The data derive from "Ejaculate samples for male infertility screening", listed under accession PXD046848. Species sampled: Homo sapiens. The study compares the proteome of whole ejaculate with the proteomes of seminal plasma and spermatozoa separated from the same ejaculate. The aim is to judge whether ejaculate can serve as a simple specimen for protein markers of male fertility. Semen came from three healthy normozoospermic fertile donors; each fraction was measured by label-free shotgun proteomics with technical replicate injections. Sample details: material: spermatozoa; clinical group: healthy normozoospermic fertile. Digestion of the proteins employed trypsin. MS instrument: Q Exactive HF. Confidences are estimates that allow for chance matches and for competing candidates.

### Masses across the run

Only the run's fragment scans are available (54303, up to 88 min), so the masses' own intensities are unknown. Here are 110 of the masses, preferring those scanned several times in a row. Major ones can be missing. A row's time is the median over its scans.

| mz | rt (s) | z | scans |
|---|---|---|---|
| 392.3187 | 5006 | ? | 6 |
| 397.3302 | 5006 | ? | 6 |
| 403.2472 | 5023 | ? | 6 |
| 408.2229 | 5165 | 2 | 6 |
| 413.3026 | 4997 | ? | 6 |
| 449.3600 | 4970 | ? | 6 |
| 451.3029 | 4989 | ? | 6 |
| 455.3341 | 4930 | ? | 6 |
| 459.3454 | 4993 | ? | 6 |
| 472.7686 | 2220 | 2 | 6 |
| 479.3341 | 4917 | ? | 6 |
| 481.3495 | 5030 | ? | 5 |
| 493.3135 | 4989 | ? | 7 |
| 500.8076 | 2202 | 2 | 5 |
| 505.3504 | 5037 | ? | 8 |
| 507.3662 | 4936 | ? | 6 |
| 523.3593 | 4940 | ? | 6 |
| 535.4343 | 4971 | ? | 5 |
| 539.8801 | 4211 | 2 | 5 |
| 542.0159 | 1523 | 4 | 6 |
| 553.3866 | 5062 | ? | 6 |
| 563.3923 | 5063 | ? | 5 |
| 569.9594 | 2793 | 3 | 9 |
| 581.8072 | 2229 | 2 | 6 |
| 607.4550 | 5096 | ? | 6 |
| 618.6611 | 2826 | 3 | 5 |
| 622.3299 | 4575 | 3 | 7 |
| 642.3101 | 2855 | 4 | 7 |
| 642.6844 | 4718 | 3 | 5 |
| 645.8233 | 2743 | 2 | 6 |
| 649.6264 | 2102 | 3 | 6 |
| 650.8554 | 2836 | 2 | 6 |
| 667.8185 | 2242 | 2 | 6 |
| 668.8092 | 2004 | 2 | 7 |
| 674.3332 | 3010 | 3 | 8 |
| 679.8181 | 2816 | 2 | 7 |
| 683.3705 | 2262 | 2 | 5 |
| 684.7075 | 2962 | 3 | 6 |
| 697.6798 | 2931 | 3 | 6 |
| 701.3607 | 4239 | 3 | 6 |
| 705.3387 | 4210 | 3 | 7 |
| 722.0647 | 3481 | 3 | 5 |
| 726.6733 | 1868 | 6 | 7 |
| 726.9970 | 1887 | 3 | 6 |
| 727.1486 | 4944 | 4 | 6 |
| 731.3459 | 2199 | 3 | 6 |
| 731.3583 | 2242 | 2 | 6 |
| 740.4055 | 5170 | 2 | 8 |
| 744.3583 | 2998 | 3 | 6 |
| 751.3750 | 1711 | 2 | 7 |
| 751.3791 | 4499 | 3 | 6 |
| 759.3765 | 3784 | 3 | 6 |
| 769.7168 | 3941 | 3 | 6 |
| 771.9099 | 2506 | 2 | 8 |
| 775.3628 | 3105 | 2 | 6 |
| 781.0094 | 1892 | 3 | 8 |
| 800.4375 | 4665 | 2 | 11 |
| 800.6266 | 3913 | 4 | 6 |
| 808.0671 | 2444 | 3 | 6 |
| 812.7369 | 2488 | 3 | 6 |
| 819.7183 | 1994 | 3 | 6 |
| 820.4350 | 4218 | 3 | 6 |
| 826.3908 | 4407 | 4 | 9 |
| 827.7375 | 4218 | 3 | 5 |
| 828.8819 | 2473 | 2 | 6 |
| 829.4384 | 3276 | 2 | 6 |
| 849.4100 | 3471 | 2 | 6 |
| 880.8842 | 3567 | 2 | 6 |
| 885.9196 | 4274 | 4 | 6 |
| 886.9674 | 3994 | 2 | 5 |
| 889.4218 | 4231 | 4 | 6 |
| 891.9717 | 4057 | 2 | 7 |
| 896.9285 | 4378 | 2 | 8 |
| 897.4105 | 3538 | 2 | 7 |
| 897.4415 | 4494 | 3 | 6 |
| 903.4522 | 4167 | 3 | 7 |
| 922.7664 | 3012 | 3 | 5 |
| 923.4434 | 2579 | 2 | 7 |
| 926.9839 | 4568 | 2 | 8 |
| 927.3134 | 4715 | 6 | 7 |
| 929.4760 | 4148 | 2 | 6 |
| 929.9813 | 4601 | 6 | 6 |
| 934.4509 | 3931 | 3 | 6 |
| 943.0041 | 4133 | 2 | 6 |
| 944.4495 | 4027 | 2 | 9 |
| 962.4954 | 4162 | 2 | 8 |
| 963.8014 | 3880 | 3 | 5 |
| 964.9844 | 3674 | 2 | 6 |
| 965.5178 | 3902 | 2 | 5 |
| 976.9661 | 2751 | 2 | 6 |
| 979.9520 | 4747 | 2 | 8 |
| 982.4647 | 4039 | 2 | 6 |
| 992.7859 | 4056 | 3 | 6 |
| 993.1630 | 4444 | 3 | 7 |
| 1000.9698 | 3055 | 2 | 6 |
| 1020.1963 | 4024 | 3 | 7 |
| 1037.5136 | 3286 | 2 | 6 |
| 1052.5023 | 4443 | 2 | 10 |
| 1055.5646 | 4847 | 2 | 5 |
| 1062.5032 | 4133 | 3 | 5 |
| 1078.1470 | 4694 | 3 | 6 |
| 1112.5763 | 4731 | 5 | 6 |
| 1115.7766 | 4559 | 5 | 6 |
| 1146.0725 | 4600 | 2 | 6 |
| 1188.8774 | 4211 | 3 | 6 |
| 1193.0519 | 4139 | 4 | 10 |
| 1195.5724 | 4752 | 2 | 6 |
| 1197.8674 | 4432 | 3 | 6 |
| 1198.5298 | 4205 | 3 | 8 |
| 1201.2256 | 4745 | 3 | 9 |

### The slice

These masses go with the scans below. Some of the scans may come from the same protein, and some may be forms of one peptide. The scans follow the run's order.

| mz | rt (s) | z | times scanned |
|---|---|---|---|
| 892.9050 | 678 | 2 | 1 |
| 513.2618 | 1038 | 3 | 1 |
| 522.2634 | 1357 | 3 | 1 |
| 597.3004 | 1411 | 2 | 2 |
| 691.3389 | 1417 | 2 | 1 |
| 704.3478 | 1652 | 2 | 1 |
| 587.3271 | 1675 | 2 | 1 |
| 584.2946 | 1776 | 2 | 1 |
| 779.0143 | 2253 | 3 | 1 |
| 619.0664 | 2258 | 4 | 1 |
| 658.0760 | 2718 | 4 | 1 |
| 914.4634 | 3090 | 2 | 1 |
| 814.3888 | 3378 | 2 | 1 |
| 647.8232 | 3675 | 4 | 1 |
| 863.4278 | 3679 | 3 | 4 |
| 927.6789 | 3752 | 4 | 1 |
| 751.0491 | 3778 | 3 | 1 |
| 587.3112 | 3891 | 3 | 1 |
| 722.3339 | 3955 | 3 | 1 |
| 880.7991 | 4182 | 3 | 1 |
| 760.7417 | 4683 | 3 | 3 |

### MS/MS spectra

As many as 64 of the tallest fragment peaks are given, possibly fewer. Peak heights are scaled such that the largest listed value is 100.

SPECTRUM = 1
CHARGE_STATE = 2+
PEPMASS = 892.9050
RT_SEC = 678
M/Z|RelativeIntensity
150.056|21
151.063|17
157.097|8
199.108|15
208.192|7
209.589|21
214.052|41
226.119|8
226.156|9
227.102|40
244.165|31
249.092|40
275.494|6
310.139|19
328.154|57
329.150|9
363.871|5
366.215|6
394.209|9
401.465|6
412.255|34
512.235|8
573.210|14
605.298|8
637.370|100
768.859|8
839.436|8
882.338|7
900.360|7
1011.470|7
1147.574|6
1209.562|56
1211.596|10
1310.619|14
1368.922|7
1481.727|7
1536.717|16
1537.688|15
Call: TM(+15.99)PETPTGDSDPQPAPK [secure]
Protein: Sperm protein associated with the nucleus on the X chromosome B1 (SPANXB1, Q9NS25)
Marked peaks: 244.165 y2, 412.255 y4, 637.370 y6, 839.436 y8, 1011.470 y10, 1209.562 y12, 605.298 y12++, 1310.619 y13, 1536.717 y15, 768.859 y15++, 249.092 b2, 226.156 y2-H2O, 512.235 b5-CH4SO, 199.108 int. TP, 226.119 int. PQ, 227.102 int. PE, 394.209 int. PQPA, 573.210 int. PTGDSD

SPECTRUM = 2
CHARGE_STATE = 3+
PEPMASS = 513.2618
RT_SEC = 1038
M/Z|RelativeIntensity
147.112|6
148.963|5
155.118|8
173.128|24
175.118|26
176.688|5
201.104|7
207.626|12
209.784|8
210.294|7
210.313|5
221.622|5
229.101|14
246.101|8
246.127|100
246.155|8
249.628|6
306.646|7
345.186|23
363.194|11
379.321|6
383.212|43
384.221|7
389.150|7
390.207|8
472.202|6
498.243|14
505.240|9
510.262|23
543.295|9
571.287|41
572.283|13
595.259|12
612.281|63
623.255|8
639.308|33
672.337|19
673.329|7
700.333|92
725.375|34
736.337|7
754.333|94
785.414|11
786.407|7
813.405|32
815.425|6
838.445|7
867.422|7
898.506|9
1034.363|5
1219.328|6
Call: RTSPEELLNDHAR [secure]
Protein: Sperm protein associated with the nucleus on the X chromosome B1 (SPANXB1, Q9NS25) (or a close relative)
Marked peaks: 175.118 y1, 246.155 y2, 383.212 y3, 498.243 y4, 249.628 y4++, 612.281 y5, 306.646 y5++, 725.375 y6, 363.194 y6++, 838.445 y7, 345.186 b3, 221.622 b4++, 571.287 b5, 700.333 b6, 813.405 b7, 595.259 y5-NH3, 673.329 b12-H2O++, 785.414 a7
Likely interfering peptide: C(+57.02)IDEFSTR (2+), giving 389.150 b3, 510.262 y4, 639.308 y5, 754.333 y6, 867.422 y7

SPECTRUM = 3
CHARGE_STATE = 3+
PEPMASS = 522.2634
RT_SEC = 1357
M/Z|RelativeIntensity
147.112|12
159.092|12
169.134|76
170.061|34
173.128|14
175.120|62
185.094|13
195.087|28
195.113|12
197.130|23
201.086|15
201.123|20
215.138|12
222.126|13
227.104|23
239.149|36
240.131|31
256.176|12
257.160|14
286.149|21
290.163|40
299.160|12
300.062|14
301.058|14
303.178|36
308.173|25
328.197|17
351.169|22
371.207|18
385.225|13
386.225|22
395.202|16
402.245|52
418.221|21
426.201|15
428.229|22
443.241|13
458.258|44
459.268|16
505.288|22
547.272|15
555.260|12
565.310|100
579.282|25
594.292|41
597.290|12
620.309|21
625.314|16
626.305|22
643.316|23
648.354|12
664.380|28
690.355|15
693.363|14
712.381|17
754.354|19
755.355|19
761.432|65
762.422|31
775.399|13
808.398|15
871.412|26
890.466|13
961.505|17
Call: RQQETLDVGSFQR selected as M+1 [probable]
Protein: Ciliary microtubule inner protein 2A (CIMIP2A, Q6J272)
Marked peaks: 175.120 y1, 303.178 y2, 594.292 y5, 693.363 y6, 808.398 y7, 643.316 b5, 871.412 b7, 286.149 y2-NH3, 625.314 b5-H2O, 385.225 a3

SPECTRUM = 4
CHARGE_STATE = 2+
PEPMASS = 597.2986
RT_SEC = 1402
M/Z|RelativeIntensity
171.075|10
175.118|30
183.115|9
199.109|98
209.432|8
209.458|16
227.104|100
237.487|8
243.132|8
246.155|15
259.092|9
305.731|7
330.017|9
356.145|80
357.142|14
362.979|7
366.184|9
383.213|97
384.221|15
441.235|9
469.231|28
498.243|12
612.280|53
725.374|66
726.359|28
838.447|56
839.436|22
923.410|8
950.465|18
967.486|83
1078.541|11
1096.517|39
Compared with scan 2, the neutral mass is about 344.18 Da lighter. Shared peaks include scan 2's y1, y2, y3, y4, y5, y6 and y7. Moved by the same mass: that scan's b5 to 227.104 (b2 here), b6 to 356.145 (b3 here), b7 to 469.231 (b4 here).
Call: PEELLNDHAR [secure]
Protein: Sperm protein associated with the nucleus on the X chromosome B1 (SPANXB1, Q9NS25) (or a close relative)
Marked peaks: 175.118 y1, 246.155 y2, 383.213 y3, 498.243 y4, 612.280 y5, 725.374 y6, 838.447 y7, 967.486 y8, 1096.517 y9, 227.104 b2, 356.145 b3, 469.231 b4, 366.184 y3-NH3, 950.465 y8-NH3, 1078.541 y9-H2O, 199.109 a2, 441.235 a4, 243.132 int. EL, 259.092 int. EE

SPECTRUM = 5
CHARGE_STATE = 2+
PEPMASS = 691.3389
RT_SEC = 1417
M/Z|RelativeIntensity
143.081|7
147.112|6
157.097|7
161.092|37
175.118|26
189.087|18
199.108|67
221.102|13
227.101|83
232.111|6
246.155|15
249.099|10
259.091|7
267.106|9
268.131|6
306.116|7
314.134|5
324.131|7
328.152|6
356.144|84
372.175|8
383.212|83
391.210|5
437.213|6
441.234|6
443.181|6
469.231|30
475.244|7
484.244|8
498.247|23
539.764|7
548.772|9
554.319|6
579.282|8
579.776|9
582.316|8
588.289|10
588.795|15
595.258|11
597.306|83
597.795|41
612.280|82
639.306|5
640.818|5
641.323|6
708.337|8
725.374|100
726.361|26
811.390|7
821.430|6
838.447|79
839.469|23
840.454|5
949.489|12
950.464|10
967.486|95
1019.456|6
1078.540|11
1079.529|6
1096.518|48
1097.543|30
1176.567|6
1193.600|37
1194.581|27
Compared with scan 2, the neutral mass is about 156.10 Da lighter. Recurring here: scan 2's y1, y2, y3, y4, y5, y6 and y7. Moved by the same mass: that scan's b3 to 189.087 (b2 here).
Call: TSPEELLNDHAR [secure]
Protein: Sperm protein associated with the nucleus on the X chromosome B1 (SPANXB1, Q9NS25) (or a close relative)
Marked peaks: 175.118 y1, 246.155 y2, 383.212 y3, 498.247 y4, 612.280 y5, 725.374 y6, 838.447 y7, 967.486 y8, 484.244 y8++, 1096.518 y9, 548.772 y9++, 1193.600 y10, 597.306 y10++, 640.818 y11++, 189.087 b2, 595.258 y5-NH3, 708.337 y6-NH3, 821.430 y7-NH3, 949.489 y8-H2O, 950.464 y8-NH3, 475.244 y8-H2O++, 1078.540 y9-H2O, 1079.529 y9-NH3, 539.764 y9-H2O++, 1176.567 y10-NH3, 588.289 y10-H2O++, 588.795 y10-NH3++, 268.131 b3-H2O, 639.306 b6-H2O, 161.092 a2, 199.108 int. PE-CO, 227.101 int. PE, 259.091 int. EE, 314.134 int. SPE, 324.131 int. DHA, 356.144 int. PEE, 372.175 int. EEL, 469.231 int. PEEL, 641.323 y11++ M+1

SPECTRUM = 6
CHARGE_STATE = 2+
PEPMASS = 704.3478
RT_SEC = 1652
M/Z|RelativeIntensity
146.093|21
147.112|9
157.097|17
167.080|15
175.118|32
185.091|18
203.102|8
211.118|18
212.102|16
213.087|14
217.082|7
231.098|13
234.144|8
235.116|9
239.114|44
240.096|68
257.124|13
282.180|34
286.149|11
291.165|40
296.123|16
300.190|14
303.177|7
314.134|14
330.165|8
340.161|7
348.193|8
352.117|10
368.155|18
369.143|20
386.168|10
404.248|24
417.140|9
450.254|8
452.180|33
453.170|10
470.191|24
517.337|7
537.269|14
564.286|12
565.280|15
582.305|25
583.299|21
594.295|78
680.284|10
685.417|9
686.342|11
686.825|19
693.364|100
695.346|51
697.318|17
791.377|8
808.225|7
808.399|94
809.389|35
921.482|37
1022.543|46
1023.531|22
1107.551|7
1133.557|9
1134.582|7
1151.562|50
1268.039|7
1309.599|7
Call: QQETLDVGSFQR [secure]
Protein: Ciliary microtubule inner protein 2A (CIMIP2A, Q6J272)
Marked peaks: 175.118 y1, 303.177 y2, 450.254 y3, 537.269 y4, 594.295 y5, 693.364 y6, 808.399 y7, 921.482 y8, 1022.543 y9, 1151.562 y10, 257.124 b2, 386.168 b3, 286.149 y2-NH3, 791.377 y7-NH3, 1133.557 y10-H2O, 239.114 b2-H2O, 240.096 b2-NH3, 368.155 b3-H2O, 369.143 b3-NH3, 470.191 b4-NH3, 697.318 b6-H2O, 695.346 prec-H2O++, 157.097 int. VG, 203.102 int. ET-CO, 213.087 int. ET-H2O, 231.098 int. ET, 330.165 int. TLD

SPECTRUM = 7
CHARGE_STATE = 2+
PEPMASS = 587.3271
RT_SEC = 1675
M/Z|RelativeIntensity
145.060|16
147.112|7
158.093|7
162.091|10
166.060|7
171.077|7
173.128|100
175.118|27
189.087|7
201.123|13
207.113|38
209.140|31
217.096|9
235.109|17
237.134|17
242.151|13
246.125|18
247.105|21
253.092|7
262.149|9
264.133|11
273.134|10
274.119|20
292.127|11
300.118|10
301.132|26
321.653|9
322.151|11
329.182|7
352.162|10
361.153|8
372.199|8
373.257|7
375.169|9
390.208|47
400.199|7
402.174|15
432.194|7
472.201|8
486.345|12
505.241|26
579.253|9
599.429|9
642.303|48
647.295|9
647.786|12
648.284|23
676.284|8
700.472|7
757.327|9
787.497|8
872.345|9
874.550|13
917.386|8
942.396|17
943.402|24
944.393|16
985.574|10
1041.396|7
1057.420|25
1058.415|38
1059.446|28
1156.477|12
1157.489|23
Call: TSE(-18.01)SSTILVVR [outside chance]
Protein: Sperm protein associated with the nucleus on the X chromosome B1 (SPANXB1, Q9NS25) (or a close relative), if the peptide is right
Marked peaks: 175.118 y1, 373.257 y3, 486.345 y4, 599.429 y5, 700.472 y6, 787.497 y7, 874.550 y8, 985.574 y9, 189.087 b2, 300.118 b3, 158.093 y1-NH3, 171.077 b2-H2O

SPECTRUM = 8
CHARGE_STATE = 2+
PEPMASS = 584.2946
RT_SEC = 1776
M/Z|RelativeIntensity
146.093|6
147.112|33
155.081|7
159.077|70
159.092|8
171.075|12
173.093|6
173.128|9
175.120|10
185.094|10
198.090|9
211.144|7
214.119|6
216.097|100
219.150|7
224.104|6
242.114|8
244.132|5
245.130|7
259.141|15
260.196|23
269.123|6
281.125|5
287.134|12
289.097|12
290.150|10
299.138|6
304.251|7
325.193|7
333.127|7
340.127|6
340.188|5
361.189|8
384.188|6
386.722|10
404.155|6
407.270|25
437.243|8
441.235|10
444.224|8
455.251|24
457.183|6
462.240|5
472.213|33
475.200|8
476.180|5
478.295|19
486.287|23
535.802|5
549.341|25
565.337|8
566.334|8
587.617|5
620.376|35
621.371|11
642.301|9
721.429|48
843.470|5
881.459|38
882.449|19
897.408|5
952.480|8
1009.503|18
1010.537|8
Call: SAGAC(+57.02)TAAAFLK [secure]
Protein: Cytosol aminopeptidase (LAP3, P28838)
Marked peaks: 147.112 y1, 260.196 y2, 407.270 y3, 478.295 y4, 549.341 y5, 620.376 y6, 721.429 y7, 881.459 y8, 441.235 y8++, 952.480 y9, 1009.503 y10, 159.077 b2, 216.097 b3, 287.134 b4, 198.090 b3-H2O, 269.123 b4-H2O, 259.141 a4, 155.081 int. TA-H2O, 173.093 int. TA, 214.119 int. AAA, 289.097 int. GAC(+57.02), 290.150 int. AAF, 361.189 int. AAAF

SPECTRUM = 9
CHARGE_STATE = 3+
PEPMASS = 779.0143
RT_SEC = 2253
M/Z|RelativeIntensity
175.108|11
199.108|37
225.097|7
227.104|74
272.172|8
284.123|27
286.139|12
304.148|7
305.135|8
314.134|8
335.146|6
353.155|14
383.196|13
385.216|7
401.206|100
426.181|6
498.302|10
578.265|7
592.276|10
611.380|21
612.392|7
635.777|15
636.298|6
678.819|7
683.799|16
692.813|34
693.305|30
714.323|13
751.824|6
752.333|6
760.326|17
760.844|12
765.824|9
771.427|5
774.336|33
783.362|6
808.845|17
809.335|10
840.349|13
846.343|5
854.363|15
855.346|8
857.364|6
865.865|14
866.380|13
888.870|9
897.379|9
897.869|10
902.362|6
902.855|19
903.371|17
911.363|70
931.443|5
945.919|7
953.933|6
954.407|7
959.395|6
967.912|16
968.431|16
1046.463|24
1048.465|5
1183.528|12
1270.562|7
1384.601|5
Call: RVELIC(+57.02)C(+57.02)DHSNYC(+57.02)NLPEGV [secure]
Protein: Prostate and testis expressed protein 2 (PATE2, Q6UY27)
Marked peaks: 175.108 y2, 304.148 y3, 401.206 y4, 385.216 b3, 498.302 b4, 611.380 b5, 771.427 b6, 931.443 b7, 1046.463 b8, 1183.528 b9, 592.276 b9++, 1270.562 b10, 635.777 b10++, 1384.601 b11, 692.813 b11++, 774.336 b12++, 854.363 b13++, 911.363 b14++, 967.912 b15++, 286.139 y3-H2O, 383.196 y4-H2O, 683.799 b11-H2O++, 765.824 b12-NH3++, 902.362 b14-H2O++, 902.855 b14-NH3++, 959.395 b15-NH3++, 225.097 int. HS, 284.123 int. PEG

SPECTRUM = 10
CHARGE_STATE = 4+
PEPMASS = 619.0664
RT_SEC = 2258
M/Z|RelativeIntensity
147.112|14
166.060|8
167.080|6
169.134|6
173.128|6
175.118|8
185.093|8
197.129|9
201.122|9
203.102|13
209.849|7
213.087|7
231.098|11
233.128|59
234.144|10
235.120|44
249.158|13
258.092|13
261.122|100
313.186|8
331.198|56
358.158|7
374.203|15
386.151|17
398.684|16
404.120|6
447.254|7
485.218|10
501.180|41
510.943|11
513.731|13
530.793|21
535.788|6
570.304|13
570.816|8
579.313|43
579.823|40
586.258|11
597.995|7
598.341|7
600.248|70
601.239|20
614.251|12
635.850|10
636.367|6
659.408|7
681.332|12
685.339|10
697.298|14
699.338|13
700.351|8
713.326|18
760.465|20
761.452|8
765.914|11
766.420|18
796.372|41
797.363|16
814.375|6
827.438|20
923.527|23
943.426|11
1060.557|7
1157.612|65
Call: VPC(+57.02)QDLTEPYIPHYTSLKPSK [secure]
Protein: Ciliary microtubule inner protein 2A (CIMIP2A, Q6J272)
Marked peaks: 147.112 y1, 234.144 y2, 331.198 y3, 659.408 y6, 760.465 y7, 923.527 y8, 530.793 y9++, 1157.612 y10, 579.313 y10++, 635.850 y11++, 765.914 y13++, 510.943 y13+++, 197.129 b2, 485.218 b4, 600.248 b5, 713.326 b6, 814.375 b7, 943.426 b8, 313.186 y3-H2O, 570.304 y10-H2O++, 570.816 y10-NH3++, 796.372 b7-H2O, 797.363 b7-NH3, 169.134 a2, 167.080 int. PS-H2O, 173.128 int. SL-CO, 185.093 int. PS, 201.122 int. SL, 203.102 int. TE-CO, 213.087 int. TE-H2O, 231.098 int. TE, 233.128 int. PY-CO, 235.120 int. PH, 258.092 int. PC(+57.02), 261.122 int. PY, 386.151 int. PC(+57.02)Q, 586.258 int. PHYTS, 766.420 y13++ M+1

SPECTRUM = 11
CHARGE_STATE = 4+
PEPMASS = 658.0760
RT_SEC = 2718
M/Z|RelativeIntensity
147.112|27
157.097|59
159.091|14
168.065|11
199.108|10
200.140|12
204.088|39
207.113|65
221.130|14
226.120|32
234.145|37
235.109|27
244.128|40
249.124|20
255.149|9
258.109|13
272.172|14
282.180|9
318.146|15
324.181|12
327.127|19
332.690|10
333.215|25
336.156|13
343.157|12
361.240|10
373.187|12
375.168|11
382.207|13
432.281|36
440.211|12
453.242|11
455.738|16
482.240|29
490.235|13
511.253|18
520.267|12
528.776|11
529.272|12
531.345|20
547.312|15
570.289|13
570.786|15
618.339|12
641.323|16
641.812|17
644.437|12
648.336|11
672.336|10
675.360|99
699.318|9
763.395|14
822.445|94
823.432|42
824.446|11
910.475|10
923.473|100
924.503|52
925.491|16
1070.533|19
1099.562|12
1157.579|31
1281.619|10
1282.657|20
Call: unassigned

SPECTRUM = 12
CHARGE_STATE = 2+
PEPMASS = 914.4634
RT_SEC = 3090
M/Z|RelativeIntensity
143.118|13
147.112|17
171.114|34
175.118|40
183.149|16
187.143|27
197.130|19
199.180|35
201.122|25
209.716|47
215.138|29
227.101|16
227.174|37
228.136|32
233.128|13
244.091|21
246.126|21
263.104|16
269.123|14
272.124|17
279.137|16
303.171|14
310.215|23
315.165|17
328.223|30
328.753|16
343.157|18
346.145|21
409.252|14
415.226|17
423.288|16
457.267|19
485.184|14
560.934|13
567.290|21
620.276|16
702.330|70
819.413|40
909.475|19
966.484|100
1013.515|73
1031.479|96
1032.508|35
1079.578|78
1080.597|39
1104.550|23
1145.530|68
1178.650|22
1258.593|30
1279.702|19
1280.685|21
Call: FDQSATVLGTQIFTSGR [secure]
Protein: Probable E3 ubiquitin-protein ligase TRIML1 (TRIML1, Q8N9V2)
Marked peaks: 175.118 y1, 567.290 y5, 909.475 y8, 966.484 y9, 1079.578 y10, 1178.650 y11, 1279.702 y12, 263.104 b2

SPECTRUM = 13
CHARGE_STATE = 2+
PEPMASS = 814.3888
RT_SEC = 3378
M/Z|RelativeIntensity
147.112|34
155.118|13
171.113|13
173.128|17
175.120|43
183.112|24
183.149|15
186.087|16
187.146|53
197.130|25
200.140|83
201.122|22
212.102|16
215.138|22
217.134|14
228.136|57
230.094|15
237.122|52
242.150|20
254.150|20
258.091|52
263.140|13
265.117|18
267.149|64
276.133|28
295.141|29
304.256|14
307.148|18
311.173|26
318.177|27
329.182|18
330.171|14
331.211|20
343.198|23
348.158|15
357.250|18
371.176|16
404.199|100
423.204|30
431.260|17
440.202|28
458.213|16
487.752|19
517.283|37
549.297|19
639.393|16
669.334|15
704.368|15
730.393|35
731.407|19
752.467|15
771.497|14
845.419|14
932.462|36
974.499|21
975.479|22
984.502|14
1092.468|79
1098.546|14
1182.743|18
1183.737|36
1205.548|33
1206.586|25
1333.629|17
Call: FFQLC(+57.02)SDNVWGVR [secure]
Protein: Serine/threonine-protein phosphatase 4 regulatory subunit 1 (PPP4R1, Q8TF05)
Marked peaks: 175.120 y1, 331.211 y3, 517.283 y4, 730.393 y6, 845.419 y7, 932.462 y8, 1092.468 y9, 1205.548 y10, 1333.629 y11, 295.141 b2, 423.204 b3, 458.213 y8-NH3++, 267.149 a2

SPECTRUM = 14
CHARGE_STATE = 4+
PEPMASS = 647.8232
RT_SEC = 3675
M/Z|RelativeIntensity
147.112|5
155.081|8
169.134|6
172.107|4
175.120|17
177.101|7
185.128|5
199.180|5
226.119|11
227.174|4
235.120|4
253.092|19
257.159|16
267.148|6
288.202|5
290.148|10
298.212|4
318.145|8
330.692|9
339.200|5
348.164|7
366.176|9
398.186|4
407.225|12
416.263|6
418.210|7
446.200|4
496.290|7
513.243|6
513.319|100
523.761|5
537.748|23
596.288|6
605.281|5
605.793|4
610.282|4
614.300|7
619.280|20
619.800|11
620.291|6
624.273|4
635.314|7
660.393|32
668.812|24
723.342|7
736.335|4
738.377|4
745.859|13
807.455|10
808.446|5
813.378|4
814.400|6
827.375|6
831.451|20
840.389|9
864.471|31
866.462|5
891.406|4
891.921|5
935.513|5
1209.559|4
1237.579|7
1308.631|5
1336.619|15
Call: HDLFTPEPHYVPGYAGFFPQLR [secure]
Protein: Ciliary microtubule inner protein 2A (CIMIP2A, Q6J272)
Marked peaks: 175.120 y1, 288.202 y2, 416.263 y3, 513.319 y4, 257.159 y4++, 660.393 y5, 330.692 y5++, 807.455 y6, 864.471 y7, 935.513 y8, 253.092 b2, 366.176 b3, 513.243 b4, 614.300 b5, 840.389 b7, 537.748 b9++, 1237.579 b10, 619.280 b10++, 1336.619 b11, 668.812 b11++, 745.859 b13++, 827.375 b14++, 891.406 b16++, 496.290 y4-NH3, 348.164 b3-H2O, 596.288 b5-H2O, 610.282 b10-H2O++, 1209.559 a10, 1308.631 a11, 155.081 int. PG, 226.119 int. PQ, 235.120 int. PH, 318.145 int. PGY, 339.200 int. PQL, 446.200 int. PGYAG, 624.273 int. PEPHY, 723.342 int. PEPHYV

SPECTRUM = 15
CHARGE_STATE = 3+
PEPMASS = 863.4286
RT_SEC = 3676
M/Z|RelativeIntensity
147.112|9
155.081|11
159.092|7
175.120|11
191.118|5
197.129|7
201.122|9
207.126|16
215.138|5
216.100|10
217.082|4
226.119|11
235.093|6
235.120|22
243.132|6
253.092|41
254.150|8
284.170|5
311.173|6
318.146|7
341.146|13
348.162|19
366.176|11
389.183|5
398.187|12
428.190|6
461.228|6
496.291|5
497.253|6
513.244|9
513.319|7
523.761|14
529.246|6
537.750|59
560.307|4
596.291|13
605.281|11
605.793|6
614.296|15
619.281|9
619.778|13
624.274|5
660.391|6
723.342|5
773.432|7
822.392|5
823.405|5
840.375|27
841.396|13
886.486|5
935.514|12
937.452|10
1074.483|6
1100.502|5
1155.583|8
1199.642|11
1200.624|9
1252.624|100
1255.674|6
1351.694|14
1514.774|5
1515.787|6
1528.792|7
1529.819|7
The same neutral mass as scan 14, in a different charge state and at about the same time. Shared peaks include scan 14's b5, b7, b9++, b10++, y1, y4, y5 and y8.
Call: HDLFTPEPHYVPGYAGFFPQLR [secure]
Protein: Ciliary microtubule inner protein 2A (CIMIP2A, Q6J272)
Marked peaks: 175.120 y1, 513.319 y4, 660.391 y5, 935.514 y8, 1155.583 y10, 1252.624 y11, 1351.694 y12, 1514.774 y13, 253.092 b2, 366.176 b3, 513.244 b4, 614.296 b5, 840.375 b7, 937.452 b8, 1074.483 b9, 537.750 b9++, 619.281 b10++, 496.291 y4-NH3, 348.162 b3-H2O, 596.291 b5-H2O, 822.392 b7-H2O, 155.081 int. PG, 197.129 int. VP, 226.119 int. PQ, 235.120 int. PH, 254.150 int. VPG, 318.146 int. PGY, 389.183 int. PGYA, 624.274 int. PEPHY, 723.342 int. PEPHYV, 619.778 b10++ M+1, 1515.787 y13 M+1

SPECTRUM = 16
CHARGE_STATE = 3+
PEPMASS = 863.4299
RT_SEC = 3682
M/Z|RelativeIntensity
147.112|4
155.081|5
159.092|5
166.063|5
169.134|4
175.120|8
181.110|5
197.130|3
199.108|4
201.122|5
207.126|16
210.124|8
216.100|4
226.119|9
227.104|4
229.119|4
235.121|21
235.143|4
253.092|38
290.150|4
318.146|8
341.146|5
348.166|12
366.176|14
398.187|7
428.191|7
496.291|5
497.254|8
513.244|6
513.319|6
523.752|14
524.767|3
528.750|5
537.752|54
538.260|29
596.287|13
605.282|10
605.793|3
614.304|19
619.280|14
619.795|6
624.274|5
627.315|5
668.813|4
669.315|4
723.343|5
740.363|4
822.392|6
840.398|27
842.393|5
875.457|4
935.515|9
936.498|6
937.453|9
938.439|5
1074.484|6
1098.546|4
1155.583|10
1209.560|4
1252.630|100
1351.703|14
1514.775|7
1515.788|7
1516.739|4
The same precursor as scan 15 and at about the same time. Shared peaks include that scan's b10++, y1, y4, y8, y10, y11, y12 and y13.
Call: HDLFTPEPHYVPGYAGFFPQLR [secure]
Protein: Ciliary microtubule inner protein 2A (CIMIP2A, Q6J272)
Marked peaks: 175.120 y1, 513.319 y4, 935.515 y8, 1155.583 y10, 1252.630 y11, 1351.703 y12, 1514.775 y13, 253.092 b2, 366.176 b3, 513.244 b4, 614.304 b5, 840.398 b7, 937.453 b8, 1074.484 b9, 537.752 b9++, 619.280 b10++, 668.813 b11++, 496.291 y4-NH3, 348.166 b3-H2O, 596.287 b5-H2O, 822.392 b7-H2O, 528.750 b9-H2O++, 155.081 int. PG, 169.134 int. VP-CO, 197.130 int. VP, 199.108 int. TP, 201.122 int. DL-CO, 226.119 int. PQ, 227.104 int. PE, 229.119 int. DL, 318.146 int. PGY, 624.274 int. PEPHY, 723.343 int. PEPHYV, 669.315 b11++ M+1, 1515.788 y13 M+1

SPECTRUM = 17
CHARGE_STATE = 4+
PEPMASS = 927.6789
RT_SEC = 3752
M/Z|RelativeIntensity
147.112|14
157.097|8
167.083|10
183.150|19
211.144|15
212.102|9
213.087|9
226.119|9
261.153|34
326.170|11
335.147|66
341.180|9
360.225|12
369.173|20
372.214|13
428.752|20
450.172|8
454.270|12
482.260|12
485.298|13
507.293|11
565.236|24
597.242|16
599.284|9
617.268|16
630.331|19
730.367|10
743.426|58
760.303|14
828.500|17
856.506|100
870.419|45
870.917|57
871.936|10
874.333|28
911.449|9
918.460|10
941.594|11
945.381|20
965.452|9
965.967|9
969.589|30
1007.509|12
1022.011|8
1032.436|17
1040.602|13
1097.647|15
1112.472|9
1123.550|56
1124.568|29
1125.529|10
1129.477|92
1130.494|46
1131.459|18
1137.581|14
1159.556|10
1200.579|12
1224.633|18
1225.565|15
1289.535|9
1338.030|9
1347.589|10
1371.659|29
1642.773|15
Call: RPYGVGLLIAGYDDM(+15.99)GPHIFQTC(+57.02)PSANYFDC(+57.02)R selected as M+1 [favoured]; else RPYGVGLLIAGYDDM(+15.99)GPHIFQ(+0.98)TC(+57.02)PSANYFDC(+57.02)R [outside chance]
Either deamidation, or the instrument picked a heavier isotope.
Protein: Proteasome subunit alpha type-1 (PSMA1, P25786), if the peptide is right
Marked peaks, taking the likeliest candidate: 335.147 y2, 450.172 y3, 597.242 y4, 760.303 y5, 945.381 y7, 1032.436 y8, 1129.477 y9, 565.236 y9++, 630.331 b6, 743.426 b7, 372.214 b7++, 856.506 b8, 428.752 b8++, 969.589 b9, 485.298 b9++, 1097.647 b11, 730.367 b20+++, 1200.579 b22-H2O++, 941.594 a9, 157.097 int. GV

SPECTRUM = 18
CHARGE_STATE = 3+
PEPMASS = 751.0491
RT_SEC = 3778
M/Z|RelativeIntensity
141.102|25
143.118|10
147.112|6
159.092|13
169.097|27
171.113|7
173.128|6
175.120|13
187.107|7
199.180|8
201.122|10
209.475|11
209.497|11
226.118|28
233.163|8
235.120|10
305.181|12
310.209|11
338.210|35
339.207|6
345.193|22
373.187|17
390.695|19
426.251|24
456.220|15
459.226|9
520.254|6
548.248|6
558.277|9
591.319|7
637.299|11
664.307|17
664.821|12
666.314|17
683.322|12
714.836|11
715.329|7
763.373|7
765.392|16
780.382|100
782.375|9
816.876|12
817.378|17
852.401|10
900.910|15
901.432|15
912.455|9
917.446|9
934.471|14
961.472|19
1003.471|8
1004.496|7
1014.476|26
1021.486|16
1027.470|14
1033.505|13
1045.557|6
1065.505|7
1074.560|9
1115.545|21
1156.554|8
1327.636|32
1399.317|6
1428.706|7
Call: (-17.03)-QILLPAGFTPDTPHPPC(+57.02)PPGR [secure]
Protein: Ciliary microtubule inner protein 2A (CIMIP2A, Q6J272)
Marked peaks: 175.120 y1, 426.251 y4, 683.322 y6, 780.382 y7, 390.695 y7++, 917.446 y8, 459.226 y8++, 1014.476 y9, 1115.545 y10, 558.277 y10++, 1327.636 y12, 664.307 y12++, 714.836 y13++, 816.876 y15++, 852.401 y16++, 338.210 b3, 666.314 y6-NH3, 310.209 a3, 141.102 int. PA-CO, 169.097 int. PA, 226.118 int. PAG, 235.120 int. PH, 373.187 int. PAGF, 548.248 int. PDTPH, 817.378 y15++ M+1

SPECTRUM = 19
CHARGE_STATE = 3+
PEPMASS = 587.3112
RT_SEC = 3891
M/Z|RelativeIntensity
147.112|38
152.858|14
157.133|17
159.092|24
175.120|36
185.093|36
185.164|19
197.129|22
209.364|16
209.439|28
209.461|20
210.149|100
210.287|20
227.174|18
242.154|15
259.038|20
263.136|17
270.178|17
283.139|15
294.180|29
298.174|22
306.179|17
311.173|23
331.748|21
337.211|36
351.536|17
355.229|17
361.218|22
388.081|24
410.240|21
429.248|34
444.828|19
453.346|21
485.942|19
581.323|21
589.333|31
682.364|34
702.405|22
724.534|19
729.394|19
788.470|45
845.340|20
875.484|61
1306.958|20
Call: NPVVYGVFTTTSSIFK [probable]
Protein: Semaphorin-3D (SEMA3D, O95025)
Marked peaks: 147.112 y1, 294.180 y2, 581.323 y5, 682.364 y6, 311.173 b3, 410.240 b4, 729.394 b7

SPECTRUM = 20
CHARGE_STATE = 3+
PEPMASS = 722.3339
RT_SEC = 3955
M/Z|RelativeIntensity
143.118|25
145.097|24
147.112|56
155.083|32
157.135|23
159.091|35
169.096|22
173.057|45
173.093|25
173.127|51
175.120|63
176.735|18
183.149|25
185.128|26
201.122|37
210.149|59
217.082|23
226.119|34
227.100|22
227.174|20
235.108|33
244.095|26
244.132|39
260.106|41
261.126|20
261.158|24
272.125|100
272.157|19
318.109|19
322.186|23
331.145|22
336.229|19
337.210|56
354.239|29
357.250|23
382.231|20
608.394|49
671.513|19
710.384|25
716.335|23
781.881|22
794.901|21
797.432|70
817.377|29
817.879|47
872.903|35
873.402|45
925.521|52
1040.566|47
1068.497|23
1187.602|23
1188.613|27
Call: DGVMQAMDEFDKSQFLFR selected as M+1 [secure]
Protein: Ciliary microtubule inner protein 2A (CIMIP2A, Q6J272)
Marked peaks: 175.120 y1, 322.186 y2, 710.384 y5, 797.432 y6, 925.521 y7, 1040.566 y8, 1187.602 y9, 716.335 y11++, 781.881 y12++, 817.377 y13++, 173.057 b2, 272.125 b3, 872.903 y14-NH3++, 244.132 a3, 318.109 int. AMD, 331.145 int. MQA, 817.879 y13++ M+1, 873.402 y14-NH3++ M+1, 1188.613 y9 M+1

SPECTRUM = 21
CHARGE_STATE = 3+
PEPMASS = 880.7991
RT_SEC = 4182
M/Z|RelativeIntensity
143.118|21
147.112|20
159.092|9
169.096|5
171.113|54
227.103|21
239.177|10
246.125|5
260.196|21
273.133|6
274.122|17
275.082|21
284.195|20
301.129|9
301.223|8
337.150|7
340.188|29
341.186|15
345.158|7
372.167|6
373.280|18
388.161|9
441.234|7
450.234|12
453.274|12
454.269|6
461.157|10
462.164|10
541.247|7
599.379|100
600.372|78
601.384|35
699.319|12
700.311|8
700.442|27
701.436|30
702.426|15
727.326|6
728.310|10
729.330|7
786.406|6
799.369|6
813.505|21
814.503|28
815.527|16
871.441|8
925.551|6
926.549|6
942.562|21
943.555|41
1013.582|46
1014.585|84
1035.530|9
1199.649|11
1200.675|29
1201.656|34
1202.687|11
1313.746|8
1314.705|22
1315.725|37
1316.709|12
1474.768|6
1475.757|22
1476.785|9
Call: unknown

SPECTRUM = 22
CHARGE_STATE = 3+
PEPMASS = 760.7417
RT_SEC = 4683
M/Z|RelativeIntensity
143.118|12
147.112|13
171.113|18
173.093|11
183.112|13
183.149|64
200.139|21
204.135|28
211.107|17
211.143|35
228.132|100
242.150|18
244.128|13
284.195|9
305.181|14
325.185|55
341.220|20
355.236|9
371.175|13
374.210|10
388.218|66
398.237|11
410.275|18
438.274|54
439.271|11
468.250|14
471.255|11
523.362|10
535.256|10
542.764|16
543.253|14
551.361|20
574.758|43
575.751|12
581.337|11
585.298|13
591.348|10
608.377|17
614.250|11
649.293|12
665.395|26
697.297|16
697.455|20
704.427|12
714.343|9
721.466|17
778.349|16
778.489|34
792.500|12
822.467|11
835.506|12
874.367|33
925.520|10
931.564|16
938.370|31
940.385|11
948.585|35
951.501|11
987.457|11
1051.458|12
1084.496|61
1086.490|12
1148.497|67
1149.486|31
Call: LNLPINIIGLAPLC(+57.02)ENM(+15.99)PSGK [secure]
Protein: Cytosol aminopeptidase (LAP3, P28838)
Marked peaks: 147.112 y1, 204.135 y2, 388.218 y4, 535.256 y5, 649.293 y6, 778.349 y7, 938.370 y8, 1051.458 y9, 1148.497 y10, 574.758 y10++, 228.132 b2, 341.220 b3, 438.274 b4, 551.361 b5, 665.395 b6, 778.489 b7, 948.585 b9, 471.255 y5-CH4SO, 585.298 y6-CH4SO, 714.343 y7-CH4SO, 874.367 y8-CH4SO, 987.457 y9-CH4SO, 211.107 b2-NH3, 931.564 b9-NH3, 200.139 a2, 410.275 a4, 523.362 a5, 143.118 int. IG-CO, 171.113 int. IG, 183.149 int. LP-CO, 211.143 int. LP, 242.150 int. GLA, 284.195 int. IIG, 325.185 int. NLP, 355.236 int. IGLA, 371.175 int. PLC(+57.02), 398.237 int. NIIG, 608.377 int. PINIIG

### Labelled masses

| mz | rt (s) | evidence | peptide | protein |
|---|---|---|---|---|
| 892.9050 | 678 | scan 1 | TM(+15.99)PETPTGDSDPQPAPK | SPANXB1 |
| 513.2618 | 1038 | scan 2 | RTSPEELLNDHAR | SPANXB1 (or a close relative) |
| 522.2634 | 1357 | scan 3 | RQQETLDVGSFQR selected as M+1 | CIMIP2A |
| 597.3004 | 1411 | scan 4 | PEELLNDHAR | SPANXB1 (or a close relative) |
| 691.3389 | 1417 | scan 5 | TSPEELLNDHAR | SPANXB1 (or a close relative) |
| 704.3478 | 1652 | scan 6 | QQETLDVGSFQR | CIMIP2A |
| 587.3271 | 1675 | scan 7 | TSE(-18.01)SSTILVVR (only a guess) | SPANXB1 (or a close relative), if the peptide is right |
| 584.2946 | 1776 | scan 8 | SAGAC(+57.02)TAAAFLK | LAP3 |
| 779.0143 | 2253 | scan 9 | RVELIC(+57.02)C(+57.02)DHSNYC(+57.02)NLPEGV | PATE2 |
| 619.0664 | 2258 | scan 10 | VPC(+57.02)QDLTEPYIPHYTSLKPSK | CIMIP2A |
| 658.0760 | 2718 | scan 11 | unknown | - |
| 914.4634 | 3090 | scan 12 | FDQSATVLGTQIFTSGR | TRIML1 |
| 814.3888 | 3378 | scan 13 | FFQLC(+57.02)SDNVWGVR | PPP4R1 |
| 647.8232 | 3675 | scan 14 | HDLFTPEPHYVPGYAGFFPQLR | CIMIP2A |
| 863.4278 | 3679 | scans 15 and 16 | HDLFTPEPHYVPGYAGFFPQLR | CIMIP2A |
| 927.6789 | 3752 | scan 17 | RPYGVGLLIAGYDDM(+15.99)GPHIFQTC(+57.02)PSANYFDC(+57.02)R selected as M+1 (uncertain) | PSMA1, if the peptide is right |
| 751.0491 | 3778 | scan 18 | (-17.03)-QILLPAGFTPDTPHPPC(+57.02)PPGR | CIMIP2A |
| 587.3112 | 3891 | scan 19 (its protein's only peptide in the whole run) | NPVVYGVFTTTSSIFK | SEMA3D (rests on one peptide) |
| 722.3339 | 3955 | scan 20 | DGVMQAMDEFDKSQFLFR selected as M+1 | CIMIP2A |
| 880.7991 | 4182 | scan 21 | unknown | - |
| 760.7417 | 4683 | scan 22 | LNLPINIIGLAPLC(+57.02)ENM(+15.99)PSGK | LAP3 |

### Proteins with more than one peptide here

- Scans 1, 2, 4 and 5: 4 peptides of Sperm protein associated with the nucleus on the X chromosome B1 (SPANXB1, Q9NS25). These scans cover residues 30-46 and 67-79 of its 103 residues. 3 of the peptides could also come from a close relative. Scan 7 may belong here too.
- Scans 3, 6, 10, 14, 15, 16, 18 and 20: 6 peptides of Ciliary microtubule inner protein 2A (CIMIP2A, Q6J272). These scans cover residues 7-28, 76-96, 123-143, 189-201 and 236-253 of its 317 residues.
- Scans 8 and 22: 2 peptides of Cytosol aminopeptidase (LAP3, P28838). These scans cover residues 322-342 and 458-469 of its 519 residues.